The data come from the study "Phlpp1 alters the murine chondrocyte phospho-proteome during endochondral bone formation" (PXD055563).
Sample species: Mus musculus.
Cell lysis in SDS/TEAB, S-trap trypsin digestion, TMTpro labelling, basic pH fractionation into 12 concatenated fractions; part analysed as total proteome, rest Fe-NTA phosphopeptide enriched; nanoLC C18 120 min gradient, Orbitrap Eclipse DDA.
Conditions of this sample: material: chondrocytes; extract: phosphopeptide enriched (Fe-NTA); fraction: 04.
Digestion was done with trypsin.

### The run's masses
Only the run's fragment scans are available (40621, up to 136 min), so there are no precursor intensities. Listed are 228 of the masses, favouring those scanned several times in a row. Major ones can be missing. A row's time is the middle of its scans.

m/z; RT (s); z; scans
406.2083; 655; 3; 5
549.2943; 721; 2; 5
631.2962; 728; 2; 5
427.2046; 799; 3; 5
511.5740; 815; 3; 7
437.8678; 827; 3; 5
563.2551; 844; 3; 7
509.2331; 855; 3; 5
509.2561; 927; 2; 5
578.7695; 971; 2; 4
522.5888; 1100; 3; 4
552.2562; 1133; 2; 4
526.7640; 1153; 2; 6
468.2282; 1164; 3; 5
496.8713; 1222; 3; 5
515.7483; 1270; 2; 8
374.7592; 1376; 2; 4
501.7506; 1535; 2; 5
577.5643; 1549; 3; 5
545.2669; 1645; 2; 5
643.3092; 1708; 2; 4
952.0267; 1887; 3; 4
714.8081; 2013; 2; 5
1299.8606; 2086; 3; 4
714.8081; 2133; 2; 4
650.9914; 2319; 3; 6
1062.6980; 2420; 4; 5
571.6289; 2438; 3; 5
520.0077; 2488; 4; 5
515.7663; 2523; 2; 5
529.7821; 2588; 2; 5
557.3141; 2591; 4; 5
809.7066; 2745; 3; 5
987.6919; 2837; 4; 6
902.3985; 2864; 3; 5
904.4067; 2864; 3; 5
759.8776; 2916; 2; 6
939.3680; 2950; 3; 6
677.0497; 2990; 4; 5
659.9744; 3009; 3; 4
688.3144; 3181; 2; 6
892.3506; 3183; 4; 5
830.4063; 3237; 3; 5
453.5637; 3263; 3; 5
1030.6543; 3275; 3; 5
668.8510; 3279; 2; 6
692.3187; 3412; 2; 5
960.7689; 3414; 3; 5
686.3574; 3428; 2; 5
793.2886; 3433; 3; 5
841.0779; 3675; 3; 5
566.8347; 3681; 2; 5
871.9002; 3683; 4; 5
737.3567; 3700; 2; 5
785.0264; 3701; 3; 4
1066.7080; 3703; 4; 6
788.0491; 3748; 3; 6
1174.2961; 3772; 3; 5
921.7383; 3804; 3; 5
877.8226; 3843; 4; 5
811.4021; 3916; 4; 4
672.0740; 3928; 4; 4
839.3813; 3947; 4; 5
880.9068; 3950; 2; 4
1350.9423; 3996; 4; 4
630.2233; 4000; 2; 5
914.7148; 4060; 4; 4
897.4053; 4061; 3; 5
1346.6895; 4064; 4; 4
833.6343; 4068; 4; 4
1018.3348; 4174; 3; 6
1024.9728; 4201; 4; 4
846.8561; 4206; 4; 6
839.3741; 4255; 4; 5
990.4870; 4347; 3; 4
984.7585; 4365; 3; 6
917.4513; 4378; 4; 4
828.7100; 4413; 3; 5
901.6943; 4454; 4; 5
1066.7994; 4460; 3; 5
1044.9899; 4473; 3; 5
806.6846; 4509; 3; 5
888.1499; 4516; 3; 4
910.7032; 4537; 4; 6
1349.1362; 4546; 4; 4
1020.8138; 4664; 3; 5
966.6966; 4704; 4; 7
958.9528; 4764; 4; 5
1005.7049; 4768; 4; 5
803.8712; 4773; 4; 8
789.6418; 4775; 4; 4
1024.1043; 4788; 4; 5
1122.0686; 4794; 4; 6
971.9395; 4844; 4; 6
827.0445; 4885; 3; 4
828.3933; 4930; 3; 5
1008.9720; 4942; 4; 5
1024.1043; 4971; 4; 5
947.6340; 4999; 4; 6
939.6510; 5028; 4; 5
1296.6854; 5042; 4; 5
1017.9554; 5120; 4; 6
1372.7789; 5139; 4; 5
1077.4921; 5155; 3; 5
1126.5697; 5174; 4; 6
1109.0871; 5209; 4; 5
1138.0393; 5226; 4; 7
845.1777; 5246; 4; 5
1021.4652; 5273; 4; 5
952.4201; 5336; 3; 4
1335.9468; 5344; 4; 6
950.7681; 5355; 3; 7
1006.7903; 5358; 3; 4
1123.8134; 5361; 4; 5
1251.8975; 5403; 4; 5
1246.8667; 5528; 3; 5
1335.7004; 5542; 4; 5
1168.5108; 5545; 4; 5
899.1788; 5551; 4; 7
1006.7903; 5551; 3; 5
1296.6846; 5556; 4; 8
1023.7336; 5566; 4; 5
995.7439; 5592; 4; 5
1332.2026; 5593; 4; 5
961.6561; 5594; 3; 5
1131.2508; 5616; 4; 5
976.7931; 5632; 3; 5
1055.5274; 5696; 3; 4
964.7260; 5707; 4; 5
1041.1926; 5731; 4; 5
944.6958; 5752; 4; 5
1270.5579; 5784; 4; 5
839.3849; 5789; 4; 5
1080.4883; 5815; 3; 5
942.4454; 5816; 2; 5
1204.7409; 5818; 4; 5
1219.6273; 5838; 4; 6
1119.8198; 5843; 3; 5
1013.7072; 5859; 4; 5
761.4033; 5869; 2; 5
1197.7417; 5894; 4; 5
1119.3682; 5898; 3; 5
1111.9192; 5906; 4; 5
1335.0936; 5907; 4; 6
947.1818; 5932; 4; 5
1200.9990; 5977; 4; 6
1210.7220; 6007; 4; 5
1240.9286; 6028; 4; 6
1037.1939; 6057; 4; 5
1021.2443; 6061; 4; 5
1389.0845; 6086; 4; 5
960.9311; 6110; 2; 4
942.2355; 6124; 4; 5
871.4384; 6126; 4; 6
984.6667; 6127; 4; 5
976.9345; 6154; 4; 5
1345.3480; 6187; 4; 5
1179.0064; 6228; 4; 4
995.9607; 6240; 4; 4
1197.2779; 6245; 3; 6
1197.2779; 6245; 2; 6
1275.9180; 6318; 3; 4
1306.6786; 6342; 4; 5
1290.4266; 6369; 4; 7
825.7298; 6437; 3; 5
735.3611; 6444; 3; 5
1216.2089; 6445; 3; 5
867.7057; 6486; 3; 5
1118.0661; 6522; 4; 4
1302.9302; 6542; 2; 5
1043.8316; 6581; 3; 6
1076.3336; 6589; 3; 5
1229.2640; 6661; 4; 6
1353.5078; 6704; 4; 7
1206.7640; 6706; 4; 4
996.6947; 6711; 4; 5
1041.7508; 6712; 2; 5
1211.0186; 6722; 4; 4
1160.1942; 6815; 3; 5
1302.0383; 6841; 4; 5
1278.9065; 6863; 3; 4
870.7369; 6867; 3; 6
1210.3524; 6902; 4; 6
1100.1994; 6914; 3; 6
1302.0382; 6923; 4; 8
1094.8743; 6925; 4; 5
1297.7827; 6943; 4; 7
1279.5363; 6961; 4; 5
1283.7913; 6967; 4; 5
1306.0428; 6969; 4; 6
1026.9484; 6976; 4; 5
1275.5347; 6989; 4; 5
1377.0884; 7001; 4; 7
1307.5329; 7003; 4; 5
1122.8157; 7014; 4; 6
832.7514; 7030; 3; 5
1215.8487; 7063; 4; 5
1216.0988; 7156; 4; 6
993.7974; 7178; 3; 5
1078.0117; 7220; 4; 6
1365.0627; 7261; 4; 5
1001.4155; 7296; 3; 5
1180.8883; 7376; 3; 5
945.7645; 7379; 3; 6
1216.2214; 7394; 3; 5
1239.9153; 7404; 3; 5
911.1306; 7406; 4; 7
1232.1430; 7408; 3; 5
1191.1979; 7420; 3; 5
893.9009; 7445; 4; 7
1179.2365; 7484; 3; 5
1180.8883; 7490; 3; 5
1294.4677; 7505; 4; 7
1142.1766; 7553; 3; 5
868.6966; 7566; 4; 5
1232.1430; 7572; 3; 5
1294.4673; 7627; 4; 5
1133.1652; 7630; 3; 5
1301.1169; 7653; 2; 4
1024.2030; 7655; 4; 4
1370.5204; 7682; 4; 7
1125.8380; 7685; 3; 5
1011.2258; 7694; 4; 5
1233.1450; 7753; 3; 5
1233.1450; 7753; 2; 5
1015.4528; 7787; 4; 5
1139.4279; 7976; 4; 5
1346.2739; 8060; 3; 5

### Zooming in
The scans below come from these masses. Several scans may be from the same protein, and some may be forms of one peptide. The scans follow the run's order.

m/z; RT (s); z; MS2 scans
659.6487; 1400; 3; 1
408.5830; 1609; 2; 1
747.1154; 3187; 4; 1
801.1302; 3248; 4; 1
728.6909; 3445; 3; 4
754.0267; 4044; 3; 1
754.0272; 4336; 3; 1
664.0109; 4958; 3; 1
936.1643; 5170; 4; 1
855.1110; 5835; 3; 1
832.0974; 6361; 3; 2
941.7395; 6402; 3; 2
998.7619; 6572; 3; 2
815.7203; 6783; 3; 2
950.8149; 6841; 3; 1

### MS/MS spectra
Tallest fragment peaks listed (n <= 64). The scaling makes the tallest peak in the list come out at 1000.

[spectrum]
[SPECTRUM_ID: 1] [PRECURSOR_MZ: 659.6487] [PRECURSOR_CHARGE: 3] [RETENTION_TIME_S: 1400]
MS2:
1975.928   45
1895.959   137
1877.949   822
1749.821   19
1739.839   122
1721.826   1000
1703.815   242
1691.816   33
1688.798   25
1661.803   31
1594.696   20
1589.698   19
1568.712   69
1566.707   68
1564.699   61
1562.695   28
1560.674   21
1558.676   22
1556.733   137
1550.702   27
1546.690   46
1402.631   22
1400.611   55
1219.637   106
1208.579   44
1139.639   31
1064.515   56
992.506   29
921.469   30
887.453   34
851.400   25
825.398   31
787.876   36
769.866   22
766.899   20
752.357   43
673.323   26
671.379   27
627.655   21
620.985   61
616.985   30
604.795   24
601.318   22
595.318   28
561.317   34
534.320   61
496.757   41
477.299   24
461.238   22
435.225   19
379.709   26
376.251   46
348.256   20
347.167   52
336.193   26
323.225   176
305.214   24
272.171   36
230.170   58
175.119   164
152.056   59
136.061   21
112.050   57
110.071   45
Plausible peptides: not identified

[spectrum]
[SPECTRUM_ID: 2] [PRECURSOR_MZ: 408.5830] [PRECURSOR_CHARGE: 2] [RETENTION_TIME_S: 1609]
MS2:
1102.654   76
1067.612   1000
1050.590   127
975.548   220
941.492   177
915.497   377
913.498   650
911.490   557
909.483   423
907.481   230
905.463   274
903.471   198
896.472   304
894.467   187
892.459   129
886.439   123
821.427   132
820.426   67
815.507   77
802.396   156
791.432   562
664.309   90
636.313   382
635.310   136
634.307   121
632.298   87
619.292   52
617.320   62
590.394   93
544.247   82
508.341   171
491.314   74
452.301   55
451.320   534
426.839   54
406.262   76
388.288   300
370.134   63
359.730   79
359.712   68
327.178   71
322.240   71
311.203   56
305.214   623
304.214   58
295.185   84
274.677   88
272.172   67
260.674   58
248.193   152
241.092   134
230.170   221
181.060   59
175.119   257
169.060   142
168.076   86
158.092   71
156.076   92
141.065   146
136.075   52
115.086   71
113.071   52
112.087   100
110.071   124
Plausible peptides: unassigned

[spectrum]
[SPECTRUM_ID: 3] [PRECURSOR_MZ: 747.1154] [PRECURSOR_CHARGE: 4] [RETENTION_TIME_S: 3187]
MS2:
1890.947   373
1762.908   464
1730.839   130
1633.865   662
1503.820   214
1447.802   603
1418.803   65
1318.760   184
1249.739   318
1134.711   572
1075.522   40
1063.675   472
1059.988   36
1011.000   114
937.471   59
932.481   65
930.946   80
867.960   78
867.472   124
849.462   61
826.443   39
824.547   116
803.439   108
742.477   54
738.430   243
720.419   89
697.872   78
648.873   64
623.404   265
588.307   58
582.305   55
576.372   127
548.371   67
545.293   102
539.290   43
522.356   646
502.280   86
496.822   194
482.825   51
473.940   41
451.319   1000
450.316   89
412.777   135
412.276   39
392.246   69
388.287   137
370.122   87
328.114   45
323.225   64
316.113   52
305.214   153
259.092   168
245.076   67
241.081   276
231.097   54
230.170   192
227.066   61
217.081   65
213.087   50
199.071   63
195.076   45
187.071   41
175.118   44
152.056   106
Plausible peptides: {"[TMTpro]-SK[TMTpro]PAAADS[Phospho]EGEEEEEDTAK[TMTpro]": "99%"}
From: ATP-binding cassette sub-family F member 1 (Abcf1, Q6P542)
Matched peaks:
187.071  internal-AD
199.071  internal-DT-H2O
217.081  internal-DT
227.066  internal-ED-H2O
231.097  internal-EE-CO
241.081  internal-EE-H2O
245.076  internal-ED
259.092  internal-EE
305.214  cleaved tag
316.113  internal-EGE
392.246  b1
412.777  b2^2
451.319  y1
496.822  b4^2
522.356  y2
623.404  y3
720.419  y4-H2O
738.430  y4
824.547  b2
849.462  y5-H2O
867.472  y5
930.946  b12^2
1011.000  b14-H3PO4^2
1059.988  b14^2
1063.675  b5
1075.522  b15-H3PO4^2
1134.711  b6
1249.739  b7
1318.760  b8-H3PO4
1447.802  b9-H3PO4
1633.865  b11-H3PO4
1762.908  b12-H3PO4

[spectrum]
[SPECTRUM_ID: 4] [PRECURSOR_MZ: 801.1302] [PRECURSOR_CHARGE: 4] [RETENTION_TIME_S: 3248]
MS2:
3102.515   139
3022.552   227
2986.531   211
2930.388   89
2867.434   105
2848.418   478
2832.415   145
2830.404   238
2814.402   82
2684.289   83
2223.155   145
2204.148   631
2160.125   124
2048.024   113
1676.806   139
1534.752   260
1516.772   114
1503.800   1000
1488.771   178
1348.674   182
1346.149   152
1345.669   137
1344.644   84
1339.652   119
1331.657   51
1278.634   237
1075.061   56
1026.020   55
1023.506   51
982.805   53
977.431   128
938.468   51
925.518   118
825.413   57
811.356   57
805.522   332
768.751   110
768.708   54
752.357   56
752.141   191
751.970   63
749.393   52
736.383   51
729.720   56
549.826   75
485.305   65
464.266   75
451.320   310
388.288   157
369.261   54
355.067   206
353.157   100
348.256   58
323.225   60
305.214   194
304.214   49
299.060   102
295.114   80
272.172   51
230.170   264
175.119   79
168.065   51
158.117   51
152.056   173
Plausible peptides: {"[TMTpro]-K[TMTpro]S[Phospho]YESSEDC[Carbamidomethyl]PEAASS[Phospho]PTRK[TMTpro]": "65%", "[TMTpro]-K[TMTpro]S[Phospho]YESSEDC[Carbamidomethyl]PEAAS[Phospho]SPTRK[TMTpro]": "15%"}
From: RNA demethylase ALKBH5 (Alkbh5, Q3TSG4)
Matched peaks (top candidate):
304.214  y2^2
305.214  cleaved tag
369.261  b1^2
451.320  y1
485.305  b3-H3PO4^2
549.826  b4-H3PO4^2
805.522  y4
1516.772  b8-H3PO4
1676.806  b9-H3PO4

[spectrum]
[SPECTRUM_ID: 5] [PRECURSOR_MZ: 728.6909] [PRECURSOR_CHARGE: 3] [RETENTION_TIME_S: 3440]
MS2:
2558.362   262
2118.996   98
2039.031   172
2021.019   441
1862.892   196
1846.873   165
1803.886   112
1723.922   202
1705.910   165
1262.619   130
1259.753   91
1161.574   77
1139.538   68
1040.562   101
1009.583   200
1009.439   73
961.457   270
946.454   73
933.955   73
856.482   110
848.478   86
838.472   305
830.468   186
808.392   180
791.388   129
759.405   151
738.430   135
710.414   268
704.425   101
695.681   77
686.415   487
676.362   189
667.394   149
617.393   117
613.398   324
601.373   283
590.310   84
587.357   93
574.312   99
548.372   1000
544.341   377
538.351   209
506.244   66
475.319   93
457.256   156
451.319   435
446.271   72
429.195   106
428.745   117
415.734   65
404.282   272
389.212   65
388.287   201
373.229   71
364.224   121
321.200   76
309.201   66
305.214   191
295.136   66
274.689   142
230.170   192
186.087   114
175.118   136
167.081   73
Plausible peptides: {"[TMTpro]-VAS[Phospho]PSQGQVGSSS[Phospho]PK[TMTpro]": "98%"}
From: Plakophilin-4 (Pkp4, Q68FH0)
Matched peaks:
274.689  y2^2
305.214  cleaved tag
309.201  y3-H3PO4^2
404.282  b1
451.319  y1
475.319  b2
544.341  b3-H3PO4
548.372  y2
617.393  y3-H3PO4
704.425  y4-H3PO4
808.392  b5-H2O
848.478  y6-H3PO4
856.482  b6-H3PO4
946.454  y6
1139.538  b8

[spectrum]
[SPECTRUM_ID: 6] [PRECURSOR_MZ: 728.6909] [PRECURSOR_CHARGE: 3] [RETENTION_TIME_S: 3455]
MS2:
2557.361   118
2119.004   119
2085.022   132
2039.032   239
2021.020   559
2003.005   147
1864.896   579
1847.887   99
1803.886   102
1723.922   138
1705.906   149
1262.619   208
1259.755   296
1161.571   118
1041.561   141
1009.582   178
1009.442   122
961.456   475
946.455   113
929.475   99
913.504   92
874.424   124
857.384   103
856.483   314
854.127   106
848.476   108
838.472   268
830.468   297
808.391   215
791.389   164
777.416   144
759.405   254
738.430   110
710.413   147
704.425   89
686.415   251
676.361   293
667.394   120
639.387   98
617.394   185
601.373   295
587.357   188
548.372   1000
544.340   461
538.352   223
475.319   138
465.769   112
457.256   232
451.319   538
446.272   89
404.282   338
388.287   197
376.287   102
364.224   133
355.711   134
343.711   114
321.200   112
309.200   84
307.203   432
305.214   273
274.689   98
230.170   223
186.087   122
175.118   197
The same precursor as scan 5 and at about the same time. The peaks in common include that scan's b1, b2, y1, y2, y2^2 and y6.
Plausible peptides: {"[TMTpro]-VAS[Phospho]PSQGQVGSSS[Phospho]PK[TMTpro]": "98%"}
From: Plakophilin-4 (Pkp4, Q68FH0)
Matched peaks:
274.689  y2^2
305.214  cleaved tag
309.200  y3-H3PO4^2
376.287  a1
404.282  b1
451.319  y1
475.319  b2
544.340  b3-H3PO4
548.372  y2
617.394  y3-H3PO4
704.425  y4-H3PO4
808.391  b5-H2O
848.476  y6-H3PO4
856.483  b6-H3PO4
913.504  b7-H3PO4
946.455  y6
1041.561  b8-H3PO4

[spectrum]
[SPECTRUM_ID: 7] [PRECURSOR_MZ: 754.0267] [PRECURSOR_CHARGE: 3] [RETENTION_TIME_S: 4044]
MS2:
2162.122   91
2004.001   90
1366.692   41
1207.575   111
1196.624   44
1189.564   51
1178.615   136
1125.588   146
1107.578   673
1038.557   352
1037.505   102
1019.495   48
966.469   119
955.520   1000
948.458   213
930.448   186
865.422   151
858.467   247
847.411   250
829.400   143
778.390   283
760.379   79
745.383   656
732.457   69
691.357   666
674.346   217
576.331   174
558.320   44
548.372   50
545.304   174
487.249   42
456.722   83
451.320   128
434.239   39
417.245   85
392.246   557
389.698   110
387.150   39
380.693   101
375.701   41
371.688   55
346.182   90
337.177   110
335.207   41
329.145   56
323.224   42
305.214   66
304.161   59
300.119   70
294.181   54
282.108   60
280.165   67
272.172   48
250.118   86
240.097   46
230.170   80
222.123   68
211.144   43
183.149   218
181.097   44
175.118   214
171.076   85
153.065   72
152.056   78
Plausible peptides: {"[TMTpro]-SPSDSSTAST[Phospho]PIAEQIER": "90%", "[TMTpro]-SPSDSSTAS[Phospho]TPIAEQIER": "5%"}
From: Drebrin (Dbn1, Q9QXS6)
Matched peaks (top candidate):
175.118  y1
183.149  internal-PI-CO
211.144  internal-PI
282.108  internal-PSD-H2O
300.119  internal-PSD
304.161  y2
305.214  cleaved tag
329.145  internal-AEQ
387.150  internal-PSDS
392.246  b1
417.245  y3
545.304  y4
558.320  b3-H2O
576.331  b3
674.346  y5
691.357  b4
745.383  y6
760.379  b5-H2O
778.390  b5
847.411  b6-H2O
858.467  y7
865.422  b6
948.458  b7-H2O
955.520  y8
966.469  b7
1019.495  b8-H2O
1037.505  b8
1038.557  y9-H3PO4
1125.588  y10-H3PO4
1196.624  y11-H3PO4
1207.575  b10-H3PO4

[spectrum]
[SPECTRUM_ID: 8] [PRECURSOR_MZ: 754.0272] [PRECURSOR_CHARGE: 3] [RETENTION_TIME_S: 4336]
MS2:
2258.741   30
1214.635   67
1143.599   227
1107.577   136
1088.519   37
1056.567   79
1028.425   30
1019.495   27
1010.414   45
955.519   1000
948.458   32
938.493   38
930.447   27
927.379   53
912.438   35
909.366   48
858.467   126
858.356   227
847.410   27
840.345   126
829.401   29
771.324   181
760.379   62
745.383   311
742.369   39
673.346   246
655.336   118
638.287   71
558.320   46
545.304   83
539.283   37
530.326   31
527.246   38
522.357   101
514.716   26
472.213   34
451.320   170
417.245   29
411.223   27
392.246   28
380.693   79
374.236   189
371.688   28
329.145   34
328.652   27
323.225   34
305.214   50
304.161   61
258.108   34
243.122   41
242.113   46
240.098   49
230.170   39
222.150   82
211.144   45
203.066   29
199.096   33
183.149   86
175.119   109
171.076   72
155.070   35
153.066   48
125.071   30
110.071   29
Same precursor as scan 7, but 5 min later. A modification may sit on another residue here, which would move the fragments between the two sites. Shared peaks include scan 7's y1, y2, y3, y4, y6, y7 and y8.
Plausible peptides: {"[TMTpro]-S[Phospho]PSDSSTASTPIAEQIER": "95%"}
From: Drebrin (Dbn1, Q9QXS6)
Matched peaks:
175.119  y1
183.149  internal-PI-CO
203.066  internal-SD
211.144  internal-PI
240.098  internal-EQ-H2O
258.108  internal-EQ
304.161  y2
305.214  cleaved tag
329.145  internal-AEQ
411.223  internal-PIAE
417.245  y3
472.213  b1
539.283  internal-PIAEQ
545.304  y4
558.320  b3-H3PO4
638.287  b3-H2O
673.346  b4-H3PO4
745.383  y6
760.379  b5-H3PO4
771.324  b4
840.345  b5-H2O
847.410  b6-H3PO4
858.356  b5
858.467  y7
927.379  b6-H2O
938.493  y8-NH3
948.458  b7-H3PO4
955.519  y8
1019.495  b8-H3PO4
1028.425  b7-H2O
1056.567  y9
1143.599  y10
1214.635  y11

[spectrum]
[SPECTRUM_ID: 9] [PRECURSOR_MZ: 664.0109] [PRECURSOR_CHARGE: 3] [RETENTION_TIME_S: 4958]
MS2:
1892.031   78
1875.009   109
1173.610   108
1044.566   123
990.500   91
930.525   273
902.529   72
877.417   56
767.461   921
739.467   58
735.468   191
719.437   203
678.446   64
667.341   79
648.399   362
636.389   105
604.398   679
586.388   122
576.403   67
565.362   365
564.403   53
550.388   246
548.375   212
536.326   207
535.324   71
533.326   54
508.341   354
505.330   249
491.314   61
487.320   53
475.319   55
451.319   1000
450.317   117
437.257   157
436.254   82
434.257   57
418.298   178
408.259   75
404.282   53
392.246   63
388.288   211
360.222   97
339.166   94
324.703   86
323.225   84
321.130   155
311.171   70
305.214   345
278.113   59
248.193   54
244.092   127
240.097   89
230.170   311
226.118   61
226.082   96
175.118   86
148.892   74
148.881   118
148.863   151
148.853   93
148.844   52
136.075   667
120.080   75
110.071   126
Plausible peptides: {"[TMTpro]-ISVYYNEAT[Phospho]GGK[TMTpro]": "99%"}
From: Tubulin beta-5 chain (Tubb5, P99024)
Matched peaks:
136.075  Imm-Y
226.082  internal-NE-H2O
244.092  internal-NE
278.113  internal-YN
305.214  cleaved tag
324.703  y4-H3PO4^2
360.222  y5-H3PO4^2
418.298  b1
451.319  y1
487.320  b2-H2O
491.314  y2-NH3
505.330  b2
508.341  y2
565.362  y3
576.403  a3
586.388  b3-H2O
604.398  b3
648.399  y4-H3PO4
719.437  y5-H3PO4
739.467  a4
767.461  b4
902.529  a5
930.525  b5
1044.566  b6
1173.610  b7

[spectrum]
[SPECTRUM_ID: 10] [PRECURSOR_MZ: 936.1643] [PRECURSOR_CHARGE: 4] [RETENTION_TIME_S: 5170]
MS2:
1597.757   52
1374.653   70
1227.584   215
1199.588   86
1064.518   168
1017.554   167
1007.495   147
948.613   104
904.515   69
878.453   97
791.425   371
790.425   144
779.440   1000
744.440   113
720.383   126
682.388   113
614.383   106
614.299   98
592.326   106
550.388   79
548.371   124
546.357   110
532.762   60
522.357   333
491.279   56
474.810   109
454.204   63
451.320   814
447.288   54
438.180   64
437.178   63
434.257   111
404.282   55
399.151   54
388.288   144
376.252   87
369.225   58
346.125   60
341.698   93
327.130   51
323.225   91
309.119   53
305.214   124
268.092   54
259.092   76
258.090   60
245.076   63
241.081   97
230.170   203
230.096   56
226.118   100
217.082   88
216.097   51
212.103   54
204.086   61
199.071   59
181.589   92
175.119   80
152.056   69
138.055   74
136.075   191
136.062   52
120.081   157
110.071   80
Plausible peptides: {"[TMTpro]-EGTQASEGYFSQSQEEEFAQS[Phospho]EEPC[Carbamidomethyl]AK[TMTpro]": "35%", "[TMTpro]-EGTQASEGYFSQS[Phospho]QEEEFAQSEEPC[Carbamidomethyl]AK[TMTpro]": "35%", "[TMTpro]-EGTQASEGYFS[Phospho]QSQEEEFAQSEEPC[Carbamidomethyl]AK[TMTpro]": "25%"}
From: Drebrin (Dbn1, Q9QXS6)
Matched peaks (top candidate):
120.081  Imm-F
136.075  Imm-Y
199.071  internal-SE-H2O
216.097  internal-SQ
217.082  internal-SE
230.096  internal-PC[Carbamidomethyl]-CO
241.081  internal-EE-H2O
258.090  internal-PC[Carbamidomethyl]
259.092  internal-EE
305.214  cleaved tag
341.698  y3^2
434.257  b1
451.320  y1
491.279  b2
522.357  y2
592.326  b3
682.388  y3
720.383  b4
779.440  y4
791.425  b5
878.453  b6
1007.495  b7
1064.518  b8
1199.588  a9
1227.584  b9
1374.653  b10

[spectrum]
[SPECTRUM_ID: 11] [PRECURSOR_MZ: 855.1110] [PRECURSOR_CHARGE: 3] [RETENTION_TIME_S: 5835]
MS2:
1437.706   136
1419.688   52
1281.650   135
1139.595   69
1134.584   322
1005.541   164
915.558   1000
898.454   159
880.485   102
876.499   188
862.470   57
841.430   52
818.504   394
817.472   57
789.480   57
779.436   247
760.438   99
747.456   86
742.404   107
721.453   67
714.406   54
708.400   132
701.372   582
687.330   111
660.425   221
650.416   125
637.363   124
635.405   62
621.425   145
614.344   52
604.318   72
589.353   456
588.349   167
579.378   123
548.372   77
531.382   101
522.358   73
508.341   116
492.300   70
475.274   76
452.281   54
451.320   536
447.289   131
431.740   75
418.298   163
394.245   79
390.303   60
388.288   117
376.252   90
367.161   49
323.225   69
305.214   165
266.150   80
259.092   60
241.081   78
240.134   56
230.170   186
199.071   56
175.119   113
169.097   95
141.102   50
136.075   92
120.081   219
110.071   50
Plausible peptides: {"[TMTpro]-IIESEEEFSS[Phospho]LPPAAQK[TMTpro]": "55%", "[TMTpro]-IIESEEEFS[Phospho]SLPPAAQK[TMTpro]": "45%"}
From: Rho GTPase-activating protein 31 (Arhgap31, A6X8Z5)
Matched peaks (top candidate):
120.081  Imm-F
141.102  internal-PA-CO
169.097  internal-PA
240.134  internal-PAA
241.081  internal-EE-H2O
259.092  internal-EE
266.150  internal-PPA
305.214  cleaved tag
390.303  a1
418.298  b1
451.320  y1
531.382  b2
579.378  y2
650.416  y3
660.425  b3
721.453  y4
747.456  b4
818.504  y5
876.499  b5
915.558  y6
1005.541  b6
1134.584  b7
1281.650  b8
1437.706  b10-H3PO4

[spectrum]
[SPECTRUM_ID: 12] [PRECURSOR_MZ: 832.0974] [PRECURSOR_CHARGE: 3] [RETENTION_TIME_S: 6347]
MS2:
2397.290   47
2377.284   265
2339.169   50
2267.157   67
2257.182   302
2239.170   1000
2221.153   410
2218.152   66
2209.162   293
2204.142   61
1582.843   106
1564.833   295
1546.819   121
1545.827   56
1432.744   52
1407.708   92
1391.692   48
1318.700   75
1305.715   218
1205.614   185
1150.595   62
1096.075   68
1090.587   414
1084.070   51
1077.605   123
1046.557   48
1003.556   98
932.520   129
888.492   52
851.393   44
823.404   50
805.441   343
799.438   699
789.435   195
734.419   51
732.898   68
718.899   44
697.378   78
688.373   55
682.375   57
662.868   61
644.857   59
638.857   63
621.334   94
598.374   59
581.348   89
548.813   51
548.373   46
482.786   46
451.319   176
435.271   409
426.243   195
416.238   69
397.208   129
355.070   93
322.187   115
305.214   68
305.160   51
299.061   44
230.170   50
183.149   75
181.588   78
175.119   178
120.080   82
Plausible peptides: {"[TMTpro]-HRPSS[Phospho]LNLDSATPIADLFR": "70%", "[TMTpro]-HRPS[Phospho]SLNLDSATPIADLFR": "30%"}
From: Rho GTPase-activating protein 31 (Arhgap31, A6X8Z5)
Matched peaks (top candidate):
120.080  Imm-F
175.119  y1
305.160  y2-NH3
305.214  cleaved tag
322.187  y2
397.208  internal-PIAD
416.238  y7^2
426.243  b5-H3PO4^2
435.271  y3
482.786  b6-H3PO4^2
581.348  b2-NH3
598.374  b2
621.334  y5
697.378  b10-H3PO4^2
732.898  b11-H3PO4^2
734.419  y6
799.438  p-H3PO4^3
823.404  b12-H2O^2
888.492  b14-H3PO4^2
932.520  y8
1003.556  y9
1090.587  y10
1205.614  y11
1318.700  y12
1432.744  y13
1545.827  y14

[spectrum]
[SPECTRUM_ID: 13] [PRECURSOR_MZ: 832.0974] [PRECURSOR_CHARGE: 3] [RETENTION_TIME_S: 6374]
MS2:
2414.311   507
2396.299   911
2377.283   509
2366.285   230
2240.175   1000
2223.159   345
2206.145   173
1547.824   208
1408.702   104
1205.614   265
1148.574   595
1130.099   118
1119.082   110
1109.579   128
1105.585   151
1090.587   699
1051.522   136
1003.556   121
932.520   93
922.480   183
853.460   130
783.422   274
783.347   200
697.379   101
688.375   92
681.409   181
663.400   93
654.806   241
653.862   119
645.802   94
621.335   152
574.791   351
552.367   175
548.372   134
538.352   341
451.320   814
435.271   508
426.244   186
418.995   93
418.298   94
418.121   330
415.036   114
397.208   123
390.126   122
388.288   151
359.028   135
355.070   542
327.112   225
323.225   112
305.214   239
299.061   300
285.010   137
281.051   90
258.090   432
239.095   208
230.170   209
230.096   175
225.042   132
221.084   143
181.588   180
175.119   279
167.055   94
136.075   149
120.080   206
Plausible peptides: {"[TMTpro]-HRPSS[Phospho]LNLDSATPIADLFR": "65%", "[TMTpro]-HRPS[Phospho]SLNLDSATPIADLFR": "30%"}
From: Rho GTPase-activating protein 31 (Arhgap31, A6X8Z5)
Matched peaks (top candidate):
120.080  Imm-F
175.119  y1
305.214  cleaved tag
426.244  b5-H3PO4^2
435.271  y3
621.335  y5
653.862  b9-H3PO4^2
697.379  b10-H3PO4^2
783.422  b12-H3PO4^2
932.520  y8
1003.556  y9
1090.587  y10
1205.614  y11

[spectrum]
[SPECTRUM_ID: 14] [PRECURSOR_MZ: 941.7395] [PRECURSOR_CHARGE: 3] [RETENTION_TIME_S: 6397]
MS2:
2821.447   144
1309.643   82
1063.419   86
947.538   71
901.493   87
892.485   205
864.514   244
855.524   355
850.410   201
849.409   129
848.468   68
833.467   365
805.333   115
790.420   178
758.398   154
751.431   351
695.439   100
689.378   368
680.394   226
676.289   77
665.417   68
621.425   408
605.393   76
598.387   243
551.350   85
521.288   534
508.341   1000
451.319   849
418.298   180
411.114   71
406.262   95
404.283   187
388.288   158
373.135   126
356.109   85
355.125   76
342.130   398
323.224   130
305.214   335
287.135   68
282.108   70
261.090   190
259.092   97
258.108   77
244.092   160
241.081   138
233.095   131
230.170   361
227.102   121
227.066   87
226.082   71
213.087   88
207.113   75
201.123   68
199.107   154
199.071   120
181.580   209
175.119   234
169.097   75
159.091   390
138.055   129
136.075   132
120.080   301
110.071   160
Plausible peptides: {"[TMTpro]-VFEALIQDDS[Phospho]EEEEEEEENR": "90%"}
From: ATP-binding cassette sub-family F member 1 (Abcf1, Q6P542)
Matched peaks:
120.080  Imm-F
175.119  y1
305.214  cleaved tag
404.283  b1
551.350  b2
676.289  y5
680.394  b3
751.431  b4
805.333  y6
864.514  b5
1063.419  y8

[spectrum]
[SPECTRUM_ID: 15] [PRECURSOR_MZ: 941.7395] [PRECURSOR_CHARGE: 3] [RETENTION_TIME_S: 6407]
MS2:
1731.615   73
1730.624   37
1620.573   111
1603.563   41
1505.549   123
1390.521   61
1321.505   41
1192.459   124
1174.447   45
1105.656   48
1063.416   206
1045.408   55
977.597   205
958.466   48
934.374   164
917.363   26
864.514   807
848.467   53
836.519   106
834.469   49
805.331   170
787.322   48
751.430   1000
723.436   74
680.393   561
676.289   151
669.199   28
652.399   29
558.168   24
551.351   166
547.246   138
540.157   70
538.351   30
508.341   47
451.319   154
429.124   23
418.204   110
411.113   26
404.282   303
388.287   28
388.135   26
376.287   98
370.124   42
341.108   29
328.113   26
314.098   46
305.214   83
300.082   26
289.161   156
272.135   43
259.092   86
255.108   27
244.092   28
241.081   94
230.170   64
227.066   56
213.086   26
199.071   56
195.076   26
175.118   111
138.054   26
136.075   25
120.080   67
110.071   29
The same precursor as scan 14 and at about the same time. Shared peaks include scan 14's b2, b3, b4, b5, y1, y5, y6 and y8.
Plausible peptides: {"[TMTpro]-VFEALIQDDS[Phospho]EEEEEEEENR": "99%"}
From: ATP-binding cassette sub-family F member 1 (Abcf1, Q6P542)
Matched peaks:
120.080  Imm-F
175.118  y1
241.081  internal-EE-H2O
244.092  internal-QD
259.092  internal-EE
272.135  y2-NH3
289.161  y2
305.214  cleaved tag
370.124  internal-EEE-H2O
376.287  a1
388.135  internal-EEE
404.282  b1
418.204  y3
547.246  y4
551.351  b2
652.399  a3
676.289  y5
680.393  b3
723.436  a4
751.430  b4
787.322  y6-H2O
805.331  y6
836.519  a5
864.514  b5
934.374  y7
977.597  b6
1045.408  y8-H2O
1063.416  y8
1105.656  b7
1174.447  y9-H2O
1192.459  y9
1321.505  y10
1390.521  y11-H3PO4
1505.549  y12-H3PO4
1620.573  y13-H3PO4

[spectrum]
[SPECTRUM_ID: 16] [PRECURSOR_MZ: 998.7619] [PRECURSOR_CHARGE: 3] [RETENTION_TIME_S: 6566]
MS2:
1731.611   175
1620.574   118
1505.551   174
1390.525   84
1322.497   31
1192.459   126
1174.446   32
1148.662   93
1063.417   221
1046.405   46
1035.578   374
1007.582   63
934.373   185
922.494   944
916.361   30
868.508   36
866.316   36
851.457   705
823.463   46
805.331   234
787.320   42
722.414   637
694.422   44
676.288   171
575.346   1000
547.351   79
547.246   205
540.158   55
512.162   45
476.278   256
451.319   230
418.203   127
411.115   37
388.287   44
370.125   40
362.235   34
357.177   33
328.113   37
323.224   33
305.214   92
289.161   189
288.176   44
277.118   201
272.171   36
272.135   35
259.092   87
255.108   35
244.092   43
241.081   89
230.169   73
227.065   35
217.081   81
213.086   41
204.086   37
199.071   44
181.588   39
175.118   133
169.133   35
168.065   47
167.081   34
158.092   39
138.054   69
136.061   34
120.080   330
Compared with scan 14, this peptide measures about 171.07 Da heavier. Recurring here: that scan's y1, y5, y6 and y8. Moved by the same mass: that scan's b1 to 575.346 (b3 here), b2 to 722.414 (b4 here), b3 to 851.457 (b5 here), b4 to 922.494 (b6 here), b5 to 1035.578 (b7 here).
Plausible peptides: {"[TMTpro]-GNVFEALIQDDS[Phospho]EEEEEEEENR": "99%"}
From: ATP-binding cassette sub-family F member 1 (Abcf1, Q6P542)
Matched peaks:
120.080  Imm-F
158.092  y1-NH3
175.118  y1
241.081  internal-EE-H2O
244.092  internal-QD
259.092  internal-EE
272.135  y2-NH3
277.118  internal-FE
289.161  y2
305.214  cleaved tag
357.177  internal-IQD
362.235  b1
418.203  y3
476.278  b2
547.246  y4
547.351  a3
575.346  b3
676.288  y5
694.422  a4
722.414  b4
787.320  y6-H2O
805.331  y6
823.463  a5
851.457  b5
916.361  y7-H2O
922.494  b6
934.373  y7
1007.582  a7
1035.578  b7
1063.417  y8
1148.662  b8
1174.446  y9-H2O
1192.459  y9
1390.525  y11-H3PO4
1505.551  y12-H3PO4
1620.574  y13-H3PO4

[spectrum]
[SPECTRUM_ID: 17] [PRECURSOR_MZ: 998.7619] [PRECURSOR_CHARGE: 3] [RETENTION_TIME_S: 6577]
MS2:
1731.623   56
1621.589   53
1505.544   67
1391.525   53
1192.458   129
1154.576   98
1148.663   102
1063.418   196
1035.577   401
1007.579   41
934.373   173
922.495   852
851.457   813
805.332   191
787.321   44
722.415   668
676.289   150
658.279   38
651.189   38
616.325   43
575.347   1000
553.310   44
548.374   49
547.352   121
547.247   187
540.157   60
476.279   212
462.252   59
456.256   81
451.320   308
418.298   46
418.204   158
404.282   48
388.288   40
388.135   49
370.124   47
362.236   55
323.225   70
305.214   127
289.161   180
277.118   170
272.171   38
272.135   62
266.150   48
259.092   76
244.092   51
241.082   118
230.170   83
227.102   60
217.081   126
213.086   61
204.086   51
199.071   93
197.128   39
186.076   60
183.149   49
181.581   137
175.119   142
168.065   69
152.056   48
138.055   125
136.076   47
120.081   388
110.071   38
Same precursor as scan 16 and at about the same time. Recurring here: that scan's y2, y3, y4, y5, y6, y7, y8 and y9.
Plausible peptides: {"[TMTpro]-GNVFEALIQDDS[Phospho]EEEEEEEENR": "99%"}
From: ATP-binding cassette sub-family F member 1 (Abcf1, Q6P542)
Matched peaks:
120.081  Imm-F
175.119  y1
241.082  internal-EE-H2O
244.092  internal-QD
259.092  internal-EE
272.135  y2-NH3
277.118  internal-FE
289.161  y2
305.214  cleaved tag
362.236  b1
370.124  internal-EEE-H2O
388.135  internal-EEE
418.204  y3
476.279  b2
547.247  y4
547.352  a3
575.347  b3
658.279  y5-H2O
676.289  y5
722.415  b4
787.321  y6-H2O
805.332  y6
851.457  b5
922.495  b6
934.373  y7
1007.579  a7
1035.577  b7
1063.418  y8
1148.663  b8
1192.458  y9
1505.544  y12-H3PO4

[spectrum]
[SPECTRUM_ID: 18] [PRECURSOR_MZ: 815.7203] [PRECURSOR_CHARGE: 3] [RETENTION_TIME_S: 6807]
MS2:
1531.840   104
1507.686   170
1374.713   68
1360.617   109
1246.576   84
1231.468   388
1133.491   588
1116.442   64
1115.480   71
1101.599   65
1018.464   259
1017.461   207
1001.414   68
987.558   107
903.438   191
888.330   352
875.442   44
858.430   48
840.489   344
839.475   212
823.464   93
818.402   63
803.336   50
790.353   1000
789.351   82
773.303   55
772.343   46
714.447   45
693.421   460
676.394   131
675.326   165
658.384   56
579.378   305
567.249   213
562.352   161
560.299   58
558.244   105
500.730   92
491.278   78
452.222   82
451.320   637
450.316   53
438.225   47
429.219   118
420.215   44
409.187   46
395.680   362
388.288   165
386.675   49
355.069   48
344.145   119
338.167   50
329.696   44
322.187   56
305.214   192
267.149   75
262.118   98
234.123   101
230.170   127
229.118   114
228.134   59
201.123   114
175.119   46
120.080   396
Plausible peptides: {"[TMTpro]-DAS[Phospho]DDLDDLNFFNQK[TMTpro]": "99%"}
From: Eukaryotic translation initiation factor 2 subunit 2 (Eif2s2, Q99L45)
Matched peaks:
120.080  Imm-F
201.123  internal-DL-CO
228.134  internal-LN
229.118  internal-DL
234.123  internal-NF-CO
262.118  internal-NF
305.214  cleaved tag
344.145  internal-DDL
409.187  internal-NFF
451.320  y1
491.278  b2
560.299  b3-H3PO4
562.352  y2-NH3
579.378  y2
675.326  b4-H3PO4
676.394  y3-NH3
693.421  y3
773.303  b4
790.353  b5-H3PO4
823.464  y4-NH3
840.489  y4
888.330  b5
903.438  b6-H3PO4
987.558  y5
1001.414  b6
1018.464  b7-H3PO4
1101.599  y6
1116.442  b7
1133.491  b8-H3PO4
1231.468  b8
1246.576  b9-H3PO4
1360.617  b10-H3PO4
1507.686  b11-H3PO4

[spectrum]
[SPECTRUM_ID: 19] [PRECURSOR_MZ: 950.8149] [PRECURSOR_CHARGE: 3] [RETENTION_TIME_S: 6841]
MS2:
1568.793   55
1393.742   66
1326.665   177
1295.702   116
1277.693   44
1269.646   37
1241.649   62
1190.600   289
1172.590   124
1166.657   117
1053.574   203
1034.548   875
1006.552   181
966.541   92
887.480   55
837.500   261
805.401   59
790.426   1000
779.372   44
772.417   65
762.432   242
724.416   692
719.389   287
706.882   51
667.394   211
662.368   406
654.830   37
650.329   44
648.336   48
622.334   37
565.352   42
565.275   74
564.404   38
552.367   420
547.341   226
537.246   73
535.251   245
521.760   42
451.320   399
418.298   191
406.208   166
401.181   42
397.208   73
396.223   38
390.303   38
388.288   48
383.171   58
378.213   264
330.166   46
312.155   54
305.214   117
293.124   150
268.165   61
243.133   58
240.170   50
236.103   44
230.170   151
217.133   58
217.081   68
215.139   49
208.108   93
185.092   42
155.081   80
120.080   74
Plausible peptides: {"[TMTpro]-LEN[Deamidated]GAPFS[Phospho]SPGIELSELGDTK[TMTpro]": "90%"}
From: Rho GTPase-activating protein 31 (Arhgap31, A6X8Z5)
Matched peaks:
120.080  Imm-F
155.081  internal-PG
185.092  internal-SP
215.139  internal-IE-CO
217.081  internal-SE
243.133  internal-IE
268.165  internal-PGI
305.214  cleaved tag
312.155  internal-ELS-H2O
330.166  internal-ELS
390.303  a1
397.208  internal-PGIE
418.298  b1
451.320  y1
547.341  b2
552.367  y2
662.368  b3
667.394  y3
719.389  b4
724.416  y4
762.432  a5
772.417  b5-H2O
790.426  b5
837.500  y5
887.480  b6
966.541  y6
1006.552  a7
1034.548  b7
1053.574  y7
1166.657  y8
1190.600  b9-H3PO4
1277.693  y9-H2O
1295.702  y9

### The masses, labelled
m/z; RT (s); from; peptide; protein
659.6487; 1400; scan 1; not assigned; -
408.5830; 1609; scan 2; not assigned; -
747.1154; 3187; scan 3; [TMTpro]-SK[TMTpro]PAAADS[Phospho]EGEEEEEDTAK[TMTpro]; Abcf1
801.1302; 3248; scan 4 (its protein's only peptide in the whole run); [TMTpro]-K[TMTpro]S[Phospho]YESSEDC[Carbamidomethyl]PEAASS[Phospho]PTRK[TMTpro] (site uncertain); Alkbh5 (rests on one peptide)
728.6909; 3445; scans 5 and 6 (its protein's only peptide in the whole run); [TMTpro]-VAS[Phospho]PSQGQVGSSS[Phospho]PK[TMTpro]; Pkp4 (rests on one peptide)
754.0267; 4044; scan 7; [TMTpro]-SPSDSSTAST[Phospho]PIAEQIER (site uncertain); Dbn1
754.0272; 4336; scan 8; [TMTpro]-S[Phospho]PSDSSTASTPIAEQIER; Dbn1
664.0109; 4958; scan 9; [TMTpro]-ISVYYNEAT[Phospho]GGK[TMTpro]; Tubb5
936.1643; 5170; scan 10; [TMTpro]-EGTQASEGYFSQSQEEEFAQS[Phospho]EEPC[Carbamidomethyl]AK[TMTpro] (site uncertain); Dbn1
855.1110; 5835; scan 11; [TMTpro]-IIESEEEFSS[Phospho]LPPAAQK[TMTpro] (site uncertain); Arhgap31
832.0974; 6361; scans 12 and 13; [TMTpro]-HRPSS[Phospho]LNLDSATPIADLFR (site uncertain); Arhgap31
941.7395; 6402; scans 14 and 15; [TMTpro]-VFEALIQDDS[Phospho]EEEEEEEENR; Abcf1
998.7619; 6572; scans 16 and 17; [TMTpro]-GNVFEALIQDDS[Phospho]EEEEEEEENR; Abcf1
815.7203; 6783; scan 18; [TMTpro]-DAS[Phospho]DDLDDLNFFNQK[TMTpro]; Eif2s2
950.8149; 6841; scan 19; [TMTpro]-LEN[Deamidated]GAPFS[Phospho]SPGIELSELGDTK[TMTpro]; Arhgap31

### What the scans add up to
- Scans 3, 14, 15, 16 and 17: 3 peptides of ATP-binding cassette sub-family F member 1 (Abcf1, Q6P542). These scans cover residues 127-148 and 187-205 of its 837 residues.
- Scans 7, 8 and 10: 2 peptides of Drebrin (Dbn1, Q9QXS6). These scans cover residues 385-402 and 646-672 of its 706 residues.
- Scans 11, 12, 13 and 19: 3 peptides of Rho GTPase-activating protein 31 (Arhgap31, A6X8Z5). These scans cover residues 649-665 and 1089-1128 of its 1425 residues.